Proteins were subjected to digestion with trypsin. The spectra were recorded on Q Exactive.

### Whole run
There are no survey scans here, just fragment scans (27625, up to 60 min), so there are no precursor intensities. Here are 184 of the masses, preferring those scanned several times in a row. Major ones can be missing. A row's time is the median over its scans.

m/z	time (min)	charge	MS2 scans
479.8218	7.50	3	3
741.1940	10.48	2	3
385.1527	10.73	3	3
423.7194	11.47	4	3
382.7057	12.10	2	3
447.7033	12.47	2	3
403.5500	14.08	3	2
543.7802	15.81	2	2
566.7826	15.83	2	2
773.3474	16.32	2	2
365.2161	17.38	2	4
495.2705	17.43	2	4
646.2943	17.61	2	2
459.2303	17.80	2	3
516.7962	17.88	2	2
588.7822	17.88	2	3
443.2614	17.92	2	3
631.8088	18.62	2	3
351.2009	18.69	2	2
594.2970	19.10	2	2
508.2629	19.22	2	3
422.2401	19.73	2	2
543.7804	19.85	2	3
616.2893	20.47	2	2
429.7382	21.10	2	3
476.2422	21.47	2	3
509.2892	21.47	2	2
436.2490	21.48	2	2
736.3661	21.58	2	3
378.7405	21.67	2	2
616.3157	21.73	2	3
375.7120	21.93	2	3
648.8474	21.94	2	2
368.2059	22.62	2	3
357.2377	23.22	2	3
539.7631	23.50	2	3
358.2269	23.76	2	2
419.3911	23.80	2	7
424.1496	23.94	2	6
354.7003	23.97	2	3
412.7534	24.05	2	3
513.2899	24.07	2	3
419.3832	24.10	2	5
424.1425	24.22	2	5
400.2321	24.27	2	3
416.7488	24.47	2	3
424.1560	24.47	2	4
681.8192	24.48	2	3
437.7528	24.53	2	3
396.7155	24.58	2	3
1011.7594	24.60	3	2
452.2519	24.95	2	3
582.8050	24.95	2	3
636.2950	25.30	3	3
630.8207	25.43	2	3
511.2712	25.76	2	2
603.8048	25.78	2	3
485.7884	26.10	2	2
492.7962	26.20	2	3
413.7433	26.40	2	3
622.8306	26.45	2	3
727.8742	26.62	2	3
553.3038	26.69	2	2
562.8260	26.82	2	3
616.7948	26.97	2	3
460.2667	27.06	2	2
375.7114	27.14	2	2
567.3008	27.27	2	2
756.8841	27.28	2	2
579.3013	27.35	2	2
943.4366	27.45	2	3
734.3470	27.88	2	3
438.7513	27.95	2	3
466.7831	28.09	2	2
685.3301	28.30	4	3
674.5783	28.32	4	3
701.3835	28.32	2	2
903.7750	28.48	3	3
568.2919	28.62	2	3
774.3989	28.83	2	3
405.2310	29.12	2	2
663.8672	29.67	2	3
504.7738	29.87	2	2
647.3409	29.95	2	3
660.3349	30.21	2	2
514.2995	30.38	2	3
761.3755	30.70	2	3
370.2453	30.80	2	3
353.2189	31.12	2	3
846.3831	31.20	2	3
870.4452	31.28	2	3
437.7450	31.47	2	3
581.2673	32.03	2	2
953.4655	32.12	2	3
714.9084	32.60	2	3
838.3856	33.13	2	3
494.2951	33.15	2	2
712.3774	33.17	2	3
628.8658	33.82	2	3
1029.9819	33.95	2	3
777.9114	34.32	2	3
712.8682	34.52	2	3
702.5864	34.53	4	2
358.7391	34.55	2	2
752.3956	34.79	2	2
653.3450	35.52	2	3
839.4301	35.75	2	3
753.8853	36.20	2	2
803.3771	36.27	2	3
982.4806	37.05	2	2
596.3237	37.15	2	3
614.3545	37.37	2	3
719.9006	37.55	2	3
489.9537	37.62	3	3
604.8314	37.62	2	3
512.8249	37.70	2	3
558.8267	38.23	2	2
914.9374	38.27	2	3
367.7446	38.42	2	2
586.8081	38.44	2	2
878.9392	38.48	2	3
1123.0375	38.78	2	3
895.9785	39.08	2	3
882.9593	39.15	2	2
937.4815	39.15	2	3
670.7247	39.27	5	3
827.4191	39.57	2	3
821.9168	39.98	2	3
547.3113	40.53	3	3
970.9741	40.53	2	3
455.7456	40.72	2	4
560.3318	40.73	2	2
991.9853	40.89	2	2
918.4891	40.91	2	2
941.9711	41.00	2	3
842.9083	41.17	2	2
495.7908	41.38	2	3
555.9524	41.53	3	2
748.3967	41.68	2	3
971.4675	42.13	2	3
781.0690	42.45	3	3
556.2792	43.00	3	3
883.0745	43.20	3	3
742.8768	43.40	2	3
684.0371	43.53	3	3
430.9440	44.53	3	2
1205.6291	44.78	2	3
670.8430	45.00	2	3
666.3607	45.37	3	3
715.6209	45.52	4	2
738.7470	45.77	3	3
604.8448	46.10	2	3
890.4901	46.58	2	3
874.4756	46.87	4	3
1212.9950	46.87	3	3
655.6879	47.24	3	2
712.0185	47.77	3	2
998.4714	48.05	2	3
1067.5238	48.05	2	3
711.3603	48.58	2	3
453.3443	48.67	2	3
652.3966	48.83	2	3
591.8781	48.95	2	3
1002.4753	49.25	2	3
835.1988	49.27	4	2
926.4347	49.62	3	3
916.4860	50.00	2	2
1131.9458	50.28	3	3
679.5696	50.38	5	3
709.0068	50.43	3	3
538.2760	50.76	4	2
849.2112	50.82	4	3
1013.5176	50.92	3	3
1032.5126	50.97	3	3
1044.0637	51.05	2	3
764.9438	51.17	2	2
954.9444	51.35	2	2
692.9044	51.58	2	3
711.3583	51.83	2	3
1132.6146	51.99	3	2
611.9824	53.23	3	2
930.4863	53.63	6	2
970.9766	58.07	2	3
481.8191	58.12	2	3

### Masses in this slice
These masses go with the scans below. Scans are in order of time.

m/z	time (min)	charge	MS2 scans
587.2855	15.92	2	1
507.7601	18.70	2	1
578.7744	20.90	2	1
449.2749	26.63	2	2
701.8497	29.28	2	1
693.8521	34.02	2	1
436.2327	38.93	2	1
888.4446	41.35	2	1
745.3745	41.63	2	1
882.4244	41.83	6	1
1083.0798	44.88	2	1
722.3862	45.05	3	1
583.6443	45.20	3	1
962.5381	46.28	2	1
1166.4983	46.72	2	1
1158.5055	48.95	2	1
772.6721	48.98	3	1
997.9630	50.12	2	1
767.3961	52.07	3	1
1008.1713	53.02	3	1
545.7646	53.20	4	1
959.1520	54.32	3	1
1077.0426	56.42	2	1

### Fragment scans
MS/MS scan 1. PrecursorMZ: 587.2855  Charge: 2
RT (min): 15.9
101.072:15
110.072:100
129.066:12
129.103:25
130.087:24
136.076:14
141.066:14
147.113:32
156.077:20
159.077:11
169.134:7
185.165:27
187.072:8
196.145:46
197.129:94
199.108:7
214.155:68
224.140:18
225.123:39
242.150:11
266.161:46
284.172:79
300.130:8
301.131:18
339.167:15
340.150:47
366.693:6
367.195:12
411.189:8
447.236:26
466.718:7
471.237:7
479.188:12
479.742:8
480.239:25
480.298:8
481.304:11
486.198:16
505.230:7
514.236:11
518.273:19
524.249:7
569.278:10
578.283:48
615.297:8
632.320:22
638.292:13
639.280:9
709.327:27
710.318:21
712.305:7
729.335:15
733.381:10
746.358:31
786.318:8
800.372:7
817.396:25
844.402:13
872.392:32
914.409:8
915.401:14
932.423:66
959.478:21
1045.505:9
Peak identities: y1+ +K 147.113, y2+ +H 284.172, y3+ +Y 447.236, y4+ +A 518.273, y5+ +N 632.320, y6+ +N 746.358, y7+ +A 817.396, y8+ +D 932.423, y8++ 466.718, y9+ +L 1045.505, b2+ +QL 242.150, b9++ 514.236, y1-H2O+ 129.103, y1-NH3+ 130.087, y2-H2O+ 266.161, y6-NH3+ 729.335, y7-NH3+ 800.372, y8-H2O+ 914.409, y8-NH3+ 915.401, b2-H2O+ 224.140, b2-NH3+ 225.123, b3-H2O+ 339.167, b3-NH3+ 340.150, b4-NH3+ 411.189, b5-H2O+ 524.249, b6-H2O+ 638.292, b6-NH3+ 639.280, b7-H2O+ 709.327, b7-NH3+ 710.318, b8-H2O+ 872.392, b9-H2O++ 505.230, a1+ 101.072, a2+ 214.155, precursor-H2O++ 578.283, int. DA-CO 159.077, int. DA 187.072, int. ANN 300.130, int. YH 301.131, immonium H 110.072, immonium Y 136.076
Proposed peptide: QLDANNAYHK
Probability correct: 99%
Could also be: n/a

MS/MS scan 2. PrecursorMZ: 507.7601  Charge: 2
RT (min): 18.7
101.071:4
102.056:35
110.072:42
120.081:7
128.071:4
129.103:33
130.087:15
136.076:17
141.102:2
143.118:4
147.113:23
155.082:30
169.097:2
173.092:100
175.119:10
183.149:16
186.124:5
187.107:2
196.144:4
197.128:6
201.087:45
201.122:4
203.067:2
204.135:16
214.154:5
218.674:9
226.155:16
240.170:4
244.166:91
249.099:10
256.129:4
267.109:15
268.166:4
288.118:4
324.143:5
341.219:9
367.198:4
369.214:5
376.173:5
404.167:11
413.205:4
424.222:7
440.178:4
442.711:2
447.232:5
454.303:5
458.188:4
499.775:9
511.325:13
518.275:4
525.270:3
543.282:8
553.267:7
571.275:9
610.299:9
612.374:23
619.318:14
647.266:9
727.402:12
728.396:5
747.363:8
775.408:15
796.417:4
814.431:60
Peak identities: y1+ +K 147.113, y2+ +P 244.166, y4+ +PI 454.303, y5+ +G 511.325, y6+ +T 612.374, y7+ +D 727.402, y8+ +S 814.431, b2+ +AE 201.087, b3+ +S 288.118, y1-H2O+ 129.103, y1-NH3+ 130.087, y2-H2O+ 226.155, y8-H2O+ 796.417, a2+ 173.092, int. GP 155.082, int. SD 203.067, int. TGP 256.129, int. GPI 268.166, int. TGPI 369.214, immonium E 102.056
Proposed peptide: AESDTGPIPK
Probability correct: 99%
Could also be: n/a

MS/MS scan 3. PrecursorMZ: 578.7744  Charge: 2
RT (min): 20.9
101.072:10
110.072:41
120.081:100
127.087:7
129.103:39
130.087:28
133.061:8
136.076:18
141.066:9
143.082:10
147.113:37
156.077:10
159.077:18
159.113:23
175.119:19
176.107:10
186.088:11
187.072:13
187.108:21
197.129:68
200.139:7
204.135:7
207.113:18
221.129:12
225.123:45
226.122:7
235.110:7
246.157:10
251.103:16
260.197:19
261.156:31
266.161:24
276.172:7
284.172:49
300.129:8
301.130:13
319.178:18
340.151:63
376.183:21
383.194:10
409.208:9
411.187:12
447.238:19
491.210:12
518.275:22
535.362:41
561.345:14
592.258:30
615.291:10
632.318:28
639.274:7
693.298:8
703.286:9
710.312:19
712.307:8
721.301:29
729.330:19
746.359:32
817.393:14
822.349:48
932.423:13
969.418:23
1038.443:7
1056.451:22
Against scan 1, the neutral mass is about 17.02 Da lighter. Shared peaks include scan 1's y1+, y2+, y3+, y4+, y5+, y6+, y7+ and y8+. Moved by the same mass: scan 1's b2+ to 225.123.
Peak identities: y1+ +K 147.113, y2+ +H 284.172, y3+ +Y 447.238, y4+ +A 518.275, y5+ +N 632.318, y6+ +N 746.359, y7+ +A 817.393, y8+ +D 932.423, b2+ +[-17.0265]-QL 225.123, b3+ +D 340.151, b4+ +A 411.187, b6+ +NN 639.274, b7+ +A 710.312, y1-H2O+ 129.103, y1-NH3+ 130.087, y2-H2O+ 266.161, y5-NH3+ 615.291, y6-NH3+ 729.330, b2-H2O+ 207.113, a2+ 197.129, a4+ 383.194, int. DA-CO 159.077, int. AN 186.088, int. DA 187.072, int. AY 235.110, int. ANN 300.129, int. YH 301.130, immonium Q 101.072, immonium H 110.072, immonium Y 136.076
Proposed peptide: [-17.0265]-QLDANNAYHK
Probability correct: 99%
Could also be: n/a

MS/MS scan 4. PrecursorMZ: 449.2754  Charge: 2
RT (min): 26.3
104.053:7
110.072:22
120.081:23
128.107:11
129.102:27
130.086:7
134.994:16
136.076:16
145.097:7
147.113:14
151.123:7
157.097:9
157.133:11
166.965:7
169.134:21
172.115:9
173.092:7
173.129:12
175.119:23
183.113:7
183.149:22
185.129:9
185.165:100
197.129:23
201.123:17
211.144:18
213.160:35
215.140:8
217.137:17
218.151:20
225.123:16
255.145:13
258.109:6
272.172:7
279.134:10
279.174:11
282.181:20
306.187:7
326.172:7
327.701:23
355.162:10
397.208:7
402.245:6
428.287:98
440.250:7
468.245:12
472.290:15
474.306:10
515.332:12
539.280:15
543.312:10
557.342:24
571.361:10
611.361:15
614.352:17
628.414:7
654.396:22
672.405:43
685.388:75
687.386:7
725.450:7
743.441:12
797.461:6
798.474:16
Peak identities: y1+ +K 147.113, y2+ +A 218.151, y4+ +PL 428.287, y5+ +D 543.312, y6+ +A 614.352, y7+ +A 685.388, y8+ +L 798.474, b2+ +VL 213.160, y1-H2O+ 129.102, y1-NH3+ 130.086, y2-NH3+ 201.123, a2+ 185.165, int. AAD 258.109, int. PLA 282.181, int. DPL 326.172, int. AADP 355.162, int. ADPL 397.208
Proposed peptide: VLAADPLAK
Probability correct: 99%
Could also be: n/a

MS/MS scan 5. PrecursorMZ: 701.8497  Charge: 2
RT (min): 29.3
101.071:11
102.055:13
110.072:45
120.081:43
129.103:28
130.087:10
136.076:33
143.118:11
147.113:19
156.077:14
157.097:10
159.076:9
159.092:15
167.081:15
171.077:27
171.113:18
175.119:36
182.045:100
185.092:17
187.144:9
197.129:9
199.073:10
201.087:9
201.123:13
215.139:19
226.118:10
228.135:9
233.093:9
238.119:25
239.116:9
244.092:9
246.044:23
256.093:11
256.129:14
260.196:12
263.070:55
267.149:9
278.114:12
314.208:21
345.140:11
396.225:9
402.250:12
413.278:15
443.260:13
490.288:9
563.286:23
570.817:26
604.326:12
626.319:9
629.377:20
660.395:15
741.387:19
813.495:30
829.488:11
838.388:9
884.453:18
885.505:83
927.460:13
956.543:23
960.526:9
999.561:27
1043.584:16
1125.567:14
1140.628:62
Peak identities: y1+ +K 147.113, y2+ +L 260.196, y4+ +TE 490.288, y6+ +GL 660.395, y8+ +PQ 885.505, y8++ 443.260, y9+ +A 956.543, y10+ +S 1043.584, y11+ +P 1140.628, y11++ 570.817, b2+ +DM[+15.9949] 263.070, y1-H2O+ 129.103, y1-NH3+ 130.087, b2-CH4SO+ 199.073, int. PSA-H2O 238.119, int. PSA 256.129, int. PQGL 396.225, int. PQGLTE 626.319, immonium Q 101.071, immonium E 102.055
Proposed peptide: DM[+15.9949]PSAPQGLTELK
Probability correct: 99%
Could also be: n/a

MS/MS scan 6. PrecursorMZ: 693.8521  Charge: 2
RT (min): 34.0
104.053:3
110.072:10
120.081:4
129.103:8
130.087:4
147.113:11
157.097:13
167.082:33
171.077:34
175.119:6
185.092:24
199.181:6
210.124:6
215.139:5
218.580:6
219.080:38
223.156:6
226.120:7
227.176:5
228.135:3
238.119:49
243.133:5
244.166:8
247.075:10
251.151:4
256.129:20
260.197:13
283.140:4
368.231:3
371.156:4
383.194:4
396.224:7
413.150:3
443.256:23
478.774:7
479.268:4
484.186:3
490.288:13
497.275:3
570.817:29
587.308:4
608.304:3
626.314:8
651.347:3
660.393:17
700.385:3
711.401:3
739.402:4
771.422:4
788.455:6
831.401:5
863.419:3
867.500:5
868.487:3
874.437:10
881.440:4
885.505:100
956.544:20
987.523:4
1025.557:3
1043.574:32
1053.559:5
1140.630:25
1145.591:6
Against scan 5, the neutral mass is about 16.00 Da lighter. Recurring here: that scan's y4+, y6+, y8+, y8++, y9+, y10+, y11+ and y11++. Moved by the same mass: scan 5's b2+ to 247.075.
Peak identities: y1+ +K 147.113, y2+ +L 260.197, y4+ +TE 490.288, y6+ +GL 660.393, y7+ +Q 788.455, y8+ +P 885.505, y8++ 443.256, y9+ +A 956.544, y9++ 478.774, y10+ +S 1043.574, y11+ +P 1140.630, y11++ 570.817, b2+ +DM 247.075, y1-H2O+ 129.103, y1-NH3+ 130.087, y7-NH3+ 771.422, y8-H2O+ 867.500, y10-H2O+ 1025.557, b4-H2O+ 413.150, b5-H2O+ 484.186, a2+ 219.080, int. PS-CO 157.097, int. PS-H2O 167.082, int. PS 185.092, int. LT 215.139, int. PQ 226.120, int. PSA-H2O 238.119, int. EL 243.133, int. PSA 256.129, int. PQG 283.140, int. PQGL 396.224, int. PQGLT 497.275, int. PQGLTE 626.314, immonium M 104.053
Proposed peptide: DMPSAPQGLTELK
Probability correct: 99%
Could also be: n/a

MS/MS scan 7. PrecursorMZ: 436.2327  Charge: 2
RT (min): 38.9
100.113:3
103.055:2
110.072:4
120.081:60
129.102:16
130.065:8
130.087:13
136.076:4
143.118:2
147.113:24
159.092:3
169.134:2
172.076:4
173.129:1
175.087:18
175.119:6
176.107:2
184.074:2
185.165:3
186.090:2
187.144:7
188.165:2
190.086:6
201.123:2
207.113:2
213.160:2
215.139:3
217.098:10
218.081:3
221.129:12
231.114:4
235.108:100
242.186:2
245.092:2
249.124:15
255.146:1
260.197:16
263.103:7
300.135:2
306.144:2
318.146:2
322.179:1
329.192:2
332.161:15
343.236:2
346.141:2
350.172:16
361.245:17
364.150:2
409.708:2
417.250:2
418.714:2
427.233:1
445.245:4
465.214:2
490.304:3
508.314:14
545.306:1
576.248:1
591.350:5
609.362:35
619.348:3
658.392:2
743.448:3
Peak identities: y1+ +K 147.113, y2+ +I 260.197, y3+ +T 361.245, y4+ +F 508.314, y5+ +T 609.362, b2+ +DF 263.103, b3+ +T 364.150, y1-H2O+ 129.102, y1-NH3+ 130.087, y2-H2O+ 242.186, y3-H2O+ 343.236, y4-H2O+ 490.304, y5-H2O+ 591.350, b2-H2O+ 245.092, b3-H2O+ 346.141, a2+ 235.108, int. TI-CO 187.144, int. TI 215.139, int. FT-CO 221.129, int. FT-H2O 231.114, int. FT 249.124, int. TFT-H2O 332.161, int. TFT 350.172, immonium F 120.081
Proposed peptide: DFTFTIK
Probability correct: 99%
Could also be: n/a

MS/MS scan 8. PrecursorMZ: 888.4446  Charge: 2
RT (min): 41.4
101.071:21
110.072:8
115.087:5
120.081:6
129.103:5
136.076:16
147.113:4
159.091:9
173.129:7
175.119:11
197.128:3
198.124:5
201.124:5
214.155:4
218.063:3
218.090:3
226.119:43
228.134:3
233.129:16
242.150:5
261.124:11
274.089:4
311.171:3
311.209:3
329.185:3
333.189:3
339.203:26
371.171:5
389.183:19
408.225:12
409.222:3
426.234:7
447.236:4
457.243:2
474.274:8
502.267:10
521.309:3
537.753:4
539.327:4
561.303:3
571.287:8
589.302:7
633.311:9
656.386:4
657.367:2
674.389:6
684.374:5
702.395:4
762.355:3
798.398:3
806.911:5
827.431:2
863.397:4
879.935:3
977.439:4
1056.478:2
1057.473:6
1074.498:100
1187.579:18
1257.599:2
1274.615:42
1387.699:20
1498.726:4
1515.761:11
Peak identities: y1+ +R 175.119, y3+ +SA 333.189, y4+ +N 447.236, y5+ +W 633.311, y6+ +E 762.355, y7+ +T 863.397, y8+ +N 977.439, y9+ +P 1074.498, y9++ 537.753, y10+ +L 1187.579, y11+ +S 1274.615, y12+ +L 1387.699, y13+ +Q 1515.761, y14++ +P 806.911, b2+ +YP 261.124, b3+ +Q 389.183, b4+ +L 502.267, b5+ +S 589.302, y9-NH3+ 1057.473, y11-NH3+ 1257.599, y13-NH3+ 1498.726, y14-NH3++ 798.398, b3-H2O+ 371.171, b5-H2O+ 571.287, b6-H2O+ 684.374, a2+ 233.129, a4+ 474.274, a5+ 561.303, precursor-NH3++ 879.935, int. LS-CO 173.129, int. PQ-CO 198.124, int. LS 201.124, int. QL-CO 214.155, int. PQ 226.119, int. QL 242.150, int. QLS-H2O 311.171, int. QLS 329.185, int. PQL 339.203, int. PQLS 426.234, immonium Q 101.071, immonium Y 136.076, immonium W 159.091
Proposed peptide: YPQLSLPNTEWNSAR
Probability correct: 99%
Could also be: n/a

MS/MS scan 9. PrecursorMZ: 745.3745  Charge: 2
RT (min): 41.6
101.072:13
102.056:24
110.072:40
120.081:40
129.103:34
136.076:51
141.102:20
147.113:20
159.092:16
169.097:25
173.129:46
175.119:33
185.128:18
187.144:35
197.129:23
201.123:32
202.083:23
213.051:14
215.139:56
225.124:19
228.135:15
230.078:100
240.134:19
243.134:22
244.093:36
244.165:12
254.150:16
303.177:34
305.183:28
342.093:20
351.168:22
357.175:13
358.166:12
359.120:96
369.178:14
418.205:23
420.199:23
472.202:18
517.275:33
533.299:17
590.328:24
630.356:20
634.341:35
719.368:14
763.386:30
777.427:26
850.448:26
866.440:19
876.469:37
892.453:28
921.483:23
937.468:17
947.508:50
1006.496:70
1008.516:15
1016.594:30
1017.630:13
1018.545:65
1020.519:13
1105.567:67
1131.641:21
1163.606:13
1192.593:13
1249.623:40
Peak identities: y1+ +K 147.113, y3+ +TG 305.183, y5+ +LD 533.299, y6+ +T 634.341, y7+ +E 763.386, y8+ +L 876.469, y9+ +A 947.508, y10+ +A 1018.545, b2+ +ND 230.078, b3+ +E 359.120, b4+ +L 472.202, y1-H2O+ 129.103, b2-NH3+ 213.051, b3-NH3+ 342.093, a2+ 202.083, immonium E 102.056
Proposed peptide: NDELAALETLDTGK
Probability correct: 99%
Could also be: n/a

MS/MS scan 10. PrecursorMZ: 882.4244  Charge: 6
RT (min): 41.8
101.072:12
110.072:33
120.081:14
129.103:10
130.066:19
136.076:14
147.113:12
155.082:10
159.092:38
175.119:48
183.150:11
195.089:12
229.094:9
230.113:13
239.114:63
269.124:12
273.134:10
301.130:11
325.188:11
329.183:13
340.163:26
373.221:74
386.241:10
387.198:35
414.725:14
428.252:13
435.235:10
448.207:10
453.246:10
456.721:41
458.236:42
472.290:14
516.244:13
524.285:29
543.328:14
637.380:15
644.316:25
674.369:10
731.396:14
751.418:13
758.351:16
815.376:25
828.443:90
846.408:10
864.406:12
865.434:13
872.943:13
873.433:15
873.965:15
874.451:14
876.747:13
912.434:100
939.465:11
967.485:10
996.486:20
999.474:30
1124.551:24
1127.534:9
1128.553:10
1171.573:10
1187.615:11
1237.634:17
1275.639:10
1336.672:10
Peak identities: none made
Proposed peptide: no peptide assigned

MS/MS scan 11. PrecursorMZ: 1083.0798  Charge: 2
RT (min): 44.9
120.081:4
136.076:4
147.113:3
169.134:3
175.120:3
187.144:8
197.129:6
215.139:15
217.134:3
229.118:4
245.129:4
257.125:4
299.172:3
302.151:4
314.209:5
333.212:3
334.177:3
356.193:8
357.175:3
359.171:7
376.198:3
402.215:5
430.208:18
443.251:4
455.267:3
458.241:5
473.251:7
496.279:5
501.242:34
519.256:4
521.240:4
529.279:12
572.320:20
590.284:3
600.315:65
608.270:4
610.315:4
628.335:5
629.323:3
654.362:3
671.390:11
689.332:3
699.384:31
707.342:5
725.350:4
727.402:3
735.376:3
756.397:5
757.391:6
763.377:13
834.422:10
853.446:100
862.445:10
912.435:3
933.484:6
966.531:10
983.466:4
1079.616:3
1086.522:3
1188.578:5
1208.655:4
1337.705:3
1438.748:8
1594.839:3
Peak identities: y1+ +K 147.113, y3+ +SV 333.212, y4+ +Y 496.279, y6+ +PY 756.397, y7+ +P 853.446, y8+ +I 966.531, y9+ +I 1079.616, y10+ +E 1208.655, y11+ +E 1337.705, y12+ +T 1438.748, y14+ +GV 1594.839, b2+ +TL 215.139, b3+ +V 314.209, b4+ +E 443.251, b6+ +QG 628.335, b7+ +V 727.402, b10+ +TEE 1086.522, b2-H2O+ 197.129, b6-H2O+ 610.315, a2+ 187.144, int. VEQ 357.175, int. PPYY 521.240, int. PPYYS 608.270, int. PPYYSV 707.342, immonium Y 136.076
Proposed peptide: TLVEQGVTEEIIPPYYSVK
Probability correct: 99%
Could also be: n/a

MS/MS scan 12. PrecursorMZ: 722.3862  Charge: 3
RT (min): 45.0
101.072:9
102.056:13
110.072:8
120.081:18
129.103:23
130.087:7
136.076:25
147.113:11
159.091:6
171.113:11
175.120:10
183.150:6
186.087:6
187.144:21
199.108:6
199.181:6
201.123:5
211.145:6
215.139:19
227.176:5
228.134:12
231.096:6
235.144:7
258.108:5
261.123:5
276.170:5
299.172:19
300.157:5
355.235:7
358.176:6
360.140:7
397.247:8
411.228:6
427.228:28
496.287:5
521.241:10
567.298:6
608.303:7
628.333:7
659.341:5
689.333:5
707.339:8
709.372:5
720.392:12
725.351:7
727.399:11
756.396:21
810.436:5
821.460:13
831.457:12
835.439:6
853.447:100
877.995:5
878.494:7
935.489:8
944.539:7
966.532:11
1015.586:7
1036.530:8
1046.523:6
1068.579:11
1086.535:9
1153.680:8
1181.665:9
The same neutral mass as scan 11, at another charge and at about the same time. The peaks in common include scan 11's b2+, b6+, b7+, b10+, y1+, y6+, y7+ and y8+.
Peak identities: y1+ +K 147.113, y5+ 659.341, y6+ +P 756.396, y7+ +P 853.447, y7++ 427.228, y8+ +I 966.532, b2+ +TL 215.139, b6+ 628.333, b7+ +V 727.399, b10+ +TEE 1086.535, y1-H2O+ 129.103, y1-NH3+ 130.087, y7-H2O+ 835.439, b8-H2O+ 810.436, a2+ 187.144, int. IP-CO 183.150, int. QG 186.087, int. II-CO 199.181, int. VT 201.123, int. IP 211.145, int. II 227.176, int. TE 231.096, int. EQ 258.108, int. PY 261.123, int. PPY 358.176, int. TEE 360.140, int. PPYY 521.241, int. PPYYSV 707.339, immonium Q 101.072, immonium E 102.056, immonium Y 136.076
Proposed peptide: TLVEQGVTEEIIPPYYSVK
Probability correct: 99%
Could also be: n/a

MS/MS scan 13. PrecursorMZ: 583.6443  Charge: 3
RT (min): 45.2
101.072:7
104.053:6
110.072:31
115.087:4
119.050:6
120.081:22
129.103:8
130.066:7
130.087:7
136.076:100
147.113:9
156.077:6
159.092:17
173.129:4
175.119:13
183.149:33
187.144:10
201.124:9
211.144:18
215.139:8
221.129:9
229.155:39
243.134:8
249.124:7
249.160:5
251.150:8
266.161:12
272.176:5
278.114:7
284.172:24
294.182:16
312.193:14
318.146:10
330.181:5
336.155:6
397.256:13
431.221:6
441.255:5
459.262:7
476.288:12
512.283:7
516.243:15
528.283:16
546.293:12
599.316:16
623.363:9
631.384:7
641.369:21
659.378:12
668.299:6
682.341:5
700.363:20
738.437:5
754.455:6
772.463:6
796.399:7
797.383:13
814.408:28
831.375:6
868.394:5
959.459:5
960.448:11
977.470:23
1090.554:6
Peak identities: y1+ +K 147.113, y2+ +H 284.172, y3+ +L 397.256, y4+ +D 512.283, y5+ +S 599.316, y6+ +T 700.363, y7+ +N 814.408, y8+ +Y 977.470, y9+ +L 1090.554, b2+ +PL 211.144, b3+ +T 312.193, b4+ +F 459.262, b5+ +S 546.293, b6+ +L 659.378, b7+ +L 772.463, y1-H2O+ 129.103, y1-NH3+ 130.087, y2-H2O+ 266.161, y7-H2O+ 796.399, y7-NH3+ 797.383, y8-H2O+ 959.459, y8-NH3+ 960.448, b3-H2O+ 294.182, b4-H2O+ 441.255, b5-H2O+ 528.283, b6-H2O+ 641.369, b7-H2O+ 754.455, a2+ 183.149, a6+ 631.384, int. SL-CO 173.129, int. LT-CO 187.144, int. SL 201.124, int. LT 215.139, int. TF-CO 221.129, int. TF 249.124, int. LH 251.150, int. YN 278.114, int. TFS-H2O 318.146, int. TFS 336.155, immonium H 110.072, immonium F 120.081, immonium Y 136.076
Proposed peptide: PLTFSLLYNTSDLHK
Probability correct: 99%
Could also be: n/a

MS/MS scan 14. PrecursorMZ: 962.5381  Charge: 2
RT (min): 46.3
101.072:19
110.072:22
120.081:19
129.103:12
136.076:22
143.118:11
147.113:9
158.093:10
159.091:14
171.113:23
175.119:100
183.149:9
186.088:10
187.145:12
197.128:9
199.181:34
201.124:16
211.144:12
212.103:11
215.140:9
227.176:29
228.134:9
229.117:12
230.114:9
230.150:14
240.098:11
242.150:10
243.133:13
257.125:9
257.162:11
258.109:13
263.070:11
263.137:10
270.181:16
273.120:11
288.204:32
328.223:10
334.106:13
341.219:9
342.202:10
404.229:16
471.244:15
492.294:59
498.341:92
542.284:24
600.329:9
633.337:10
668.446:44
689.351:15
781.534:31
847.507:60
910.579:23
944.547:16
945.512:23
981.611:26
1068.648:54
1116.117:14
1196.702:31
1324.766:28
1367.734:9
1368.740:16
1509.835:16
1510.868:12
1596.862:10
Peak identities: y1+ +R 175.119, y2+ +L 288.204, y4+ +PL 498.341, y6+ +GL 668.446, y7+ +L 781.534, y8+ +E 910.579, y9+ +A 981.611, y10+ +S 1068.648, y11+ +Q 1196.702, y12+ +Q 1324.766, y14+ +GQ 1509.835, y15+ +S 1596.862, b2+ +IL 227.176, b3+ +T 328.223, y1-NH3+ 158.093, a2+ 199.181, int. LG-CO 143.118, int. LG 171.113, int. LP-CO 183.149, int. GQ 186.088, int. LT-CO 187.145, int. LT-H2O 197.128, int. LP 211.144, int. LT 215.140, int. EL 243.133, int. QQ 257.125, int. SGQ 273.120, immonium Q 101.072
Proposed peptide: ILTSGQQQSAELGLPLLR
Probability correct: 90%
Could also be: n/a

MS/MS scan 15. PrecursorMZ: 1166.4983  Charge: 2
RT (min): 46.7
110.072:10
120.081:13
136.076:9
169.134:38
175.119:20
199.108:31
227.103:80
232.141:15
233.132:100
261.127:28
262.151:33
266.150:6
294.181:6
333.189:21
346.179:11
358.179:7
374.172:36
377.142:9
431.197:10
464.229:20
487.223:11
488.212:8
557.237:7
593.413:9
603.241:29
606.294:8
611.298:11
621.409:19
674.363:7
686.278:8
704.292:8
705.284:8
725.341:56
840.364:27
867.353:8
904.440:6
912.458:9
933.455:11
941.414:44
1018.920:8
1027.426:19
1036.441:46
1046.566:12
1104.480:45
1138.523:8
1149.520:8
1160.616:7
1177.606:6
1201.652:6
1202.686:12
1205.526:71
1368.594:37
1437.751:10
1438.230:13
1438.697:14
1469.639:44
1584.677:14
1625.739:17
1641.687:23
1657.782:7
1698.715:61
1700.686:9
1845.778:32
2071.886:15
Peak identities: y1+ +R 175.119, y2+ +G 232.141, y3+ +T 333.189, y4+ +M 464.229, y5+ +F 611.298, y6+ +N 725.341, y7+ +D 840.364, y8+ +T 941.414, y9+ +Y 1104.480, y10+ +T 1205.526, y11+ +Y 1368.594, y12+ +T 1469.639, y13+ +D 1584.677, y14+ +G 1641.687, y15+ +G 1698.715, y16+ +F 1845.778, y18+ +PE 2071.886, y18++ 1036.441, b2+ +M[+15.9949]L 261.127, b3+ +P 358.179, b4+ +E 487.223, y18-H2O++ 1027.426, b3-CH4SO+ 294.181, a2+ 233.132, int. PE-CO 199.108, int. PE 227.103, int. PEF 374.172, int. PEFGG 488.212, int. PEFGGD 603.241, immonium F 120.081, immonium Y 136.076
Proposed peptide: M[+15.9949]LPEFGGDTYTYTDNFMTGR
Probability correct: 99%
Could also be: n/a

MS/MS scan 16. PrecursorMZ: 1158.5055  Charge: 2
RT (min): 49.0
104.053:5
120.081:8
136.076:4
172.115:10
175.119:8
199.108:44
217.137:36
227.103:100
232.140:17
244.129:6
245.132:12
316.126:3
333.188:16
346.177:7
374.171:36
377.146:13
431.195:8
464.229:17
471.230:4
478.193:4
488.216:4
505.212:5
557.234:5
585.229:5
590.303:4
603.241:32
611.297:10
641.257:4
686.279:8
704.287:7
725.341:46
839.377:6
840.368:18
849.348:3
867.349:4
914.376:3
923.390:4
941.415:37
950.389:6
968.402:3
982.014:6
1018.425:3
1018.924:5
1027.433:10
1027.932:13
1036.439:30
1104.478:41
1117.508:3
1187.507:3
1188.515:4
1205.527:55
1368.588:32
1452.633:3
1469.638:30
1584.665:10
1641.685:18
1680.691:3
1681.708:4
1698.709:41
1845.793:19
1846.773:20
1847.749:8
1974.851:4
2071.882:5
Relative to scan 15, this peptide measures about 15.99 Da lighter. Shared peaks include scan 15's y11+, y12+, y13+, y14+, y15+, y16+, y18+ and y18++. Shifted by that mass: scan 15's b4+ to 471.230.
Peak identities: y1+ +R 175.119, y2+ +G 232.140, y3+ +T 333.188, y4+ +M 464.229, y5+ +F 611.297, y6+ +N 725.341, y7+ +D 840.368, y8+ +T 941.415, y9+ +Y 1104.478, y10+ +T 1205.527, y11+ +Y 1368.588, y12+ +T 1469.638, y13+ +D 1584.665, y14+ +G 1641.685, y15+ +G 1698.709, y16+ +F 1845.793, y16++ 923.390, y18+ +PE 2071.882, y18++ 1036.439, b2+ +ML 245.132, b4+ +PE 471.230, y10-H2O+ 1187.507, y15-H2O+ 1680.691, y18-H2O++ 1027.433, y18-NH3++ 1027.932, a2+ 217.137, int. PE-CO 199.108, int. PE 227.103, int. PEF 374.171, int. DNF 377.146, int. PEFG 431.195, int. TDNF 478.193, int. PEFGG 488.216, int. PEFGGD 603.241, immonium M 104.053, immonium F 120.081, immonium Y 136.076, y10-H2O+ 13C 1188.515, y15-H2O+ 13C 1681.708
Proposed peptide: MLPEFGGDTYTYTDNFMTGR
Probability correct: 99%
Could also be: n/a

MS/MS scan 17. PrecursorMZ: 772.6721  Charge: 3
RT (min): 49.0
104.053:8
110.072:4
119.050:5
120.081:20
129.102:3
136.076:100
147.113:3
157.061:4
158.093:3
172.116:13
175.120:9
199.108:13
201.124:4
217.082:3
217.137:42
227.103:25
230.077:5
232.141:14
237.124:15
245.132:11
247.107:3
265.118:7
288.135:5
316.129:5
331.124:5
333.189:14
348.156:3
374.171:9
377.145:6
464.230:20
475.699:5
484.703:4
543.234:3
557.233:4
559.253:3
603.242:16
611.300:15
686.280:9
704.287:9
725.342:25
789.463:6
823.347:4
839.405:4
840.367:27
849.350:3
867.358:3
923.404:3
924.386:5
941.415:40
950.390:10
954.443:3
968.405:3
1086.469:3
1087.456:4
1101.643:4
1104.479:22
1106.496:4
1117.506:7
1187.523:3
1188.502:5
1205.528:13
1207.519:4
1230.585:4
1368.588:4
Same neutral mass as scan 16, at another charge and at about the same time. Shared peaks include scan 16's y4+, y5+, y6+, y7+, y8+, y9+, y10+ and y11+.
Peak identities: y1+ +R 175.120, y2+ +G 232.141, y3+ +T 333.189, y4+ +M 464.230, y5+ +F 611.300, y6+ +N 725.342, y7+ +D 840.367, y8+ +T 941.415, y9+ +Y 1104.479, y10+ +T 1205.528, y11+ +Y 1368.588, b2+ +ML 245.132, y1-NH3+ 158.093, y7-NH3+ 823.347, y8-NH3+ 924.386, y9-H2O+ 1086.469, y9-NH3+ 1087.456, y10-H2O+ 1187.523, y10-NH3+ 1188.502, a2+ 217.137, int. PE-CO 199.108, int. DT 217.082, int. PE 227.103, int. DN 230.077, int. TY-CO 237.124, int. TY-H2O 247.107, int. TY 265.118, int. TDN 331.124, int. PEF 374.171, int. DNF 377.145, int. PEFGGD 603.242, immonium M 104.053, immonium F 120.081, immonium Y 136.076
Proposed peptide: MLPEFGGDTYTYTDNFMTGR
Probability correct: 99%
Could also be: n/a

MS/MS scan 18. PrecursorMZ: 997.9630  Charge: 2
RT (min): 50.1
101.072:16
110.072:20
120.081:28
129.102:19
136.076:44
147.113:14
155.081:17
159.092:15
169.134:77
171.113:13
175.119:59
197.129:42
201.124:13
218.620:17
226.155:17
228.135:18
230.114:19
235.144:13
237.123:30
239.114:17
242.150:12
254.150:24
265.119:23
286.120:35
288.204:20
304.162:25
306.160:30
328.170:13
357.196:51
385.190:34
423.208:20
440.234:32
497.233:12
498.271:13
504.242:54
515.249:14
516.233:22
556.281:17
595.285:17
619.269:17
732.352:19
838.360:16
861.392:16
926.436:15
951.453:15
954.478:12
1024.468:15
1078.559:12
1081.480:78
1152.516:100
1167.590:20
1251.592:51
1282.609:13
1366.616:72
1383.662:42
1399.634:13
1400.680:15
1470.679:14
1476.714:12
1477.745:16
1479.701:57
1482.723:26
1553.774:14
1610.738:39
Peak identities: y1+ +R 175.119, y2+ +E 304.162, y4+ +AE 504.242, y5+ +D 619.269, y6+ +L 732.352, y7+ +E 861.392, y8+ +Y 1024.468, y9+ +G 1081.480, y10+ +A 1152.516, y11+ +V 1251.592, y12+ +D 1366.616, y13+ +L 1479.701, y14+ +M 1610.738, b3+ +MGP 286.120, b4+ +V 385.190, b5+ +M 516.233, a4+ 357.196, int. GP 155.081, int. PV-CO 169.134, int. VA 171.113, int. PV 197.129, int. VAG 228.135, int. GPV 254.150, int. PVM 328.170, int. PVMLD 556.281, immonium Y 136.076
Proposed peptide: MGPVMLDVAGYELDAEER
Probability correct: 99%
Could also be: n/a

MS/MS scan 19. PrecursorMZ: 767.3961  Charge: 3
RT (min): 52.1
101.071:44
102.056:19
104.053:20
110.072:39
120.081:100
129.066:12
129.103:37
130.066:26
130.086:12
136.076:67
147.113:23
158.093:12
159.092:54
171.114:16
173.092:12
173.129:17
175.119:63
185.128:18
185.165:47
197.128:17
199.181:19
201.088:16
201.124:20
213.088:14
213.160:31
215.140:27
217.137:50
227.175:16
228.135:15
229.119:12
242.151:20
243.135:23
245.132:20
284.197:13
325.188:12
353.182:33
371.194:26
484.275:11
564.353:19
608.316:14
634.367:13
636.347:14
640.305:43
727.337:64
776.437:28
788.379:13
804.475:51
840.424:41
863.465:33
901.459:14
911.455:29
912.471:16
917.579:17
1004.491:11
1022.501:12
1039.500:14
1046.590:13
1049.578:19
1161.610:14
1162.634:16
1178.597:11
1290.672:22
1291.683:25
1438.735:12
Peak identities: y1+ +R 175.119, y4+ +IYI 564.353, y6+ +PD 776.437, y7+ +S 863.465, y9+ +SV 1049.578, y10+ +E 1178.597, y11+ +I 1291.683, y12+ +F 1438.735, b2+ +VL 213.160, b3+ +A 284.197, y1-NH3+ 158.093, a2+ 185.165, int. SVSP 371.194, immonium E 102.056, immonium H 110.072, immonium F 120.081, immonium Y 136.076
Proposed peptide: VLAYYDHFIESVSPDIYIR
Probability correct: 99%
Could also be: n/a

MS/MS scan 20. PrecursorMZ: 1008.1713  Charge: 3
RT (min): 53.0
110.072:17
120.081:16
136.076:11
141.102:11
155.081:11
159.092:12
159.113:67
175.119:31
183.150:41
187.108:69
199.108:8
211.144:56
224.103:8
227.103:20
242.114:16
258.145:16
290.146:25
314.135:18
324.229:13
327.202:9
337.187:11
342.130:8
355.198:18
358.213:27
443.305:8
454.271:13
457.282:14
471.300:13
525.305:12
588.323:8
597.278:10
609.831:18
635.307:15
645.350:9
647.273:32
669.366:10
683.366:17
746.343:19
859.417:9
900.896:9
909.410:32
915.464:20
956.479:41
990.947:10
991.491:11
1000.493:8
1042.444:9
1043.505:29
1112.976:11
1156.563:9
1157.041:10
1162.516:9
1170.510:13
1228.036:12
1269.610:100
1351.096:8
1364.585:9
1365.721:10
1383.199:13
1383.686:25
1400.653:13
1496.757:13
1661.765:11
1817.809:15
Peak identities: y1+ +R 175.119, y2+ +D 290.146, y6+ 647.273, y7+ +V 746.343, y9+ +PL 956.479, y10+ +S 1043.505, y12+ +PE 1269.610, y12++ 635.307, y13+ +M 1400.653, y15+ +NF 1661.765, y21++ 1156.563, b2+ +SV 187.108, b3+ +A 258.145, b4+ +P 355.198, b4-H2O+ 337.187, a2+ 159.113, a4+ 327.202, int. PG 155.081, int. PL-CO 183.150, int. PE-CO 199.108, int. PL 211.144, int. PGS-H2O 224.103, int. PE 227.103, int. PGS 242.114, int. PES 314.135, int. PGSLVA 525.305, immonium H 110.072, immonium F 120.081
Proposed peptide: SVAPGSLVAITDHINFMPESPLVGANDDR
Probability correct: 98%
Could also be: n/a

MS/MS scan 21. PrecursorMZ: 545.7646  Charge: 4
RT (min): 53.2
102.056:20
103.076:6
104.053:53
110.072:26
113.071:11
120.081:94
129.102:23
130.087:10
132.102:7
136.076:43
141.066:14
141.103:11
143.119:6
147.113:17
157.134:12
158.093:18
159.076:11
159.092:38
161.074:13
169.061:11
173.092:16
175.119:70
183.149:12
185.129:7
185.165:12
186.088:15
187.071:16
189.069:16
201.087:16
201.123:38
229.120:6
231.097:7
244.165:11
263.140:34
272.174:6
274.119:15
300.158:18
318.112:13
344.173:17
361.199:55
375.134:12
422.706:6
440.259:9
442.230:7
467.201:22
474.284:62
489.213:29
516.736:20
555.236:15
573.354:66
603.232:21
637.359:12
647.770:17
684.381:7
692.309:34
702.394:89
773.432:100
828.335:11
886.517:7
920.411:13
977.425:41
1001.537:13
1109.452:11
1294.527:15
Peak identities: y1+ +R 175.119, y2+ +W 361.199, y3+ +L 474.284, y4+ +V 573.354, y5+ +E 702.394, y6+ +A 773.432, y7+ +I 886.517, y8+ +D 1001.537, b2+ +AN 186.088, b5+ +SGH 467.201, b8+ +PGA 692.309, b10+ +PM 920.411, b11+ +G 977.425, b11++ 489.213, b14+ +MAD 1294.527, b14++ 647.770, y2-NH3+ 344.173, y5-H2O+ 684.381, b2-NH3+ 169.061, b6-NH3++ 274.119, a2+ 158.093, int. IA-CO 157.134, int. AD-CO 159.076, int. MG-CO 161.074, int. AE-CO 173.092, int. IA 185.129, int. AD 187.071, int. MG 189.069, int. AE 201.087, int. DI-CO 201.123, int. DI 229.120, int. ADI 300.158, int. MAD 318.112, int. GMAD 375.134, int. PMGMAD 603.232, immonium E 102.056, immonium M 104.053, immonium H 110.072, immonium W 159.092
Proposed peptide: ANSGHPGAPMGMADIAEVLWR
Probability correct: 99%
Could also be: n/a

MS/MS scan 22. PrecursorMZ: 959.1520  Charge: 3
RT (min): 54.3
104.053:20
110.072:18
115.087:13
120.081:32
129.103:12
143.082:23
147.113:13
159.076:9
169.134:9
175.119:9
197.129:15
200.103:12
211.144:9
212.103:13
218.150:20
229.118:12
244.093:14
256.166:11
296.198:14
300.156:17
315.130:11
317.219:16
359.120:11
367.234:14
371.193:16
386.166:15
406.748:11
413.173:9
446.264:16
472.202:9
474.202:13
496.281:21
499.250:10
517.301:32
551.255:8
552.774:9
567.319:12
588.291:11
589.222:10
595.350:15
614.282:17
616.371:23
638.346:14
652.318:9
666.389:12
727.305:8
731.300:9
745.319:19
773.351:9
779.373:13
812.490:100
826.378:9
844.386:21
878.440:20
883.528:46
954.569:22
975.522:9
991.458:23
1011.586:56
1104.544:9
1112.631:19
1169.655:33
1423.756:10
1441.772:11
Peak identities: y1+ +K 147.113, y2+ +A 218.150, y3+ +V 317.219, y4+ +E 446.264, y5+ +A 517.301, y6+ +V 616.371, y8+ +PV 812.490, y8++ 406.748, y9+ +A 883.528, y10+ +A 954.569, y11+ +G 1011.586, y12+ +T 1112.631, y13+ +G 1169.655, y17+ 1441.772, b2+ +AA 143.082, b3+ +L 256.166, b4+ +D 371.193, b6+ +GA 499.250, b7+ +D 614.282, b8+ +M 745.319, b9+ +V 844.386, b10+ +F 991.458, b11+ +I 1104.544, y1-H2O+ 129.103, y17-H2O+ 1423.756, b8-H2O+ 727.305, b9-H2O+ 826.378, a2+ 115.087, int. GT 159.076, int. PV-CO 169.134, int. PV 197.129, int. AAG 200.103, int. LD 229.118, int. DGA 244.093, int. PVV 296.198, int. ALD 300.156, int. DGAD 359.120, int. APVV 367.234, int. PVVAE 496.281, int. PVVAEV 595.350, immonium M 104.053, immonium F 120.081
Proposed peptide: AALDGADMVFIAAGMGGGTGTGAAPVVAEVAK
Probability correct: 99%
Could also be: n/a

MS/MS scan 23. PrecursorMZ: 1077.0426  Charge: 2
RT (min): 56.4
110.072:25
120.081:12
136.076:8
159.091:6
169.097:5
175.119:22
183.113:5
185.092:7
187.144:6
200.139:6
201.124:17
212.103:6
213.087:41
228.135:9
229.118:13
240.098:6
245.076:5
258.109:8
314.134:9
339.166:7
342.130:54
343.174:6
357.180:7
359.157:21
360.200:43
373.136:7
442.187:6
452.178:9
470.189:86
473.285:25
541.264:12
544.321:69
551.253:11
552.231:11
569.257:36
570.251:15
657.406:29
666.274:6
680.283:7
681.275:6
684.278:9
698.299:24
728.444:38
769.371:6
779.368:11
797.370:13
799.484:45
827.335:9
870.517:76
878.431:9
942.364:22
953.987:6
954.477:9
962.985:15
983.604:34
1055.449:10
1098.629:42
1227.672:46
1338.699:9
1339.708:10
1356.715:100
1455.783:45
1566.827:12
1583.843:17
Peak identities: y1+ +R 175.119, y3+ +GQ 360.200, y4+ +L 473.285, y5+ +A 544.321, y6+ +I 657.406, y7+ +A 728.444, y8+ +A 799.484, y9+ +A 870.517, y10+ +I 983.604, y11+ +D 1098.629, y12+ +E 1227.672, y13+ +E 1356.715, y14+ +V 1455.783, y15+ +Q 1583.843, y18++ +PDE 962.985, b2+ +DL 229.118, b6+ 698.299, b7+ +V 797.370, b9+ +EE 1055.449, y3-NH3+ 343.174, y13-H2O+ 1338.699, y15-NH3+ 1566.827, y18-H2O++ 953.987, y18-NH3++ 954.477, b5-H2O+ 552.231, b6-NH3+ 681.275, a2+ 201.124, a7+ 769.371, int. PD-CO 185.092, int. QV-CO 200.139, int. PD 213.087, int. QV 228.135, int. EQ-H2O 240.098, int. DE 245.076, int. EQ 258.109, int. EQV-H2O 339.166, int. PDE 342.130, int. EQV 357.180, int. DEQ 373.136, int. PDEQ 470.189, int. PDEQV 569.257, y13-H2O+ 13C 1339.708
Proposed peptide: DLPDEQVEEDIAAAIALGQR
Probability correct: 99%
Could also be: n/a

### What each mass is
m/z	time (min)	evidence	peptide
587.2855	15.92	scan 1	QLDANNAYHK
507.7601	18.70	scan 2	AESDTGPIPK
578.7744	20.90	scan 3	[-17.0265]-QLDANNAYHK
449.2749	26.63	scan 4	VLAADPLAK
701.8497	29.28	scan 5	DM[+15.9949]PSAPQGLTELK
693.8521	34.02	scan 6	DMPSAPQGLTELK
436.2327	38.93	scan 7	DFTFTIK
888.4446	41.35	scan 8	YPQLSLPNTEWNSAR
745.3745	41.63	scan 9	NDELAALETLDTGK
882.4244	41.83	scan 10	unknown
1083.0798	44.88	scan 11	TLVEQGVTEEIIPPYYSVK
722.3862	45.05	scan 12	TLVEQGVTEEIIPPYYSVK
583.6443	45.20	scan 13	PLTFSLLYNTSDLHK
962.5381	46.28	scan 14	ILTSGQQQSAELGLPLLR
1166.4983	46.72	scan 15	M[+15.9949]LPEFGGDTYTYTDNFMTGR
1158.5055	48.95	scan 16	MLPEFGGDTYTYTDNFMTGR
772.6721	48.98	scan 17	MLPEFGGDTYTYTDNFMTGR
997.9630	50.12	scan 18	MGPVMLDVAGYELDAEER
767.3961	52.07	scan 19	VLAYYDHFIESVSPDIYIR
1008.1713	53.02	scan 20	SVAPGSLVAITDHINFMPESPLVGANDDR
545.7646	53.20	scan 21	ANSGHPGAPMGMADIAEVLWR
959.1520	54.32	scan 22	AALDGADMVFIAAGMGGGTGTGAAPVVAEVAK
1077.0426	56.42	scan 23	DLPDEQVEEDIAAAIALGQR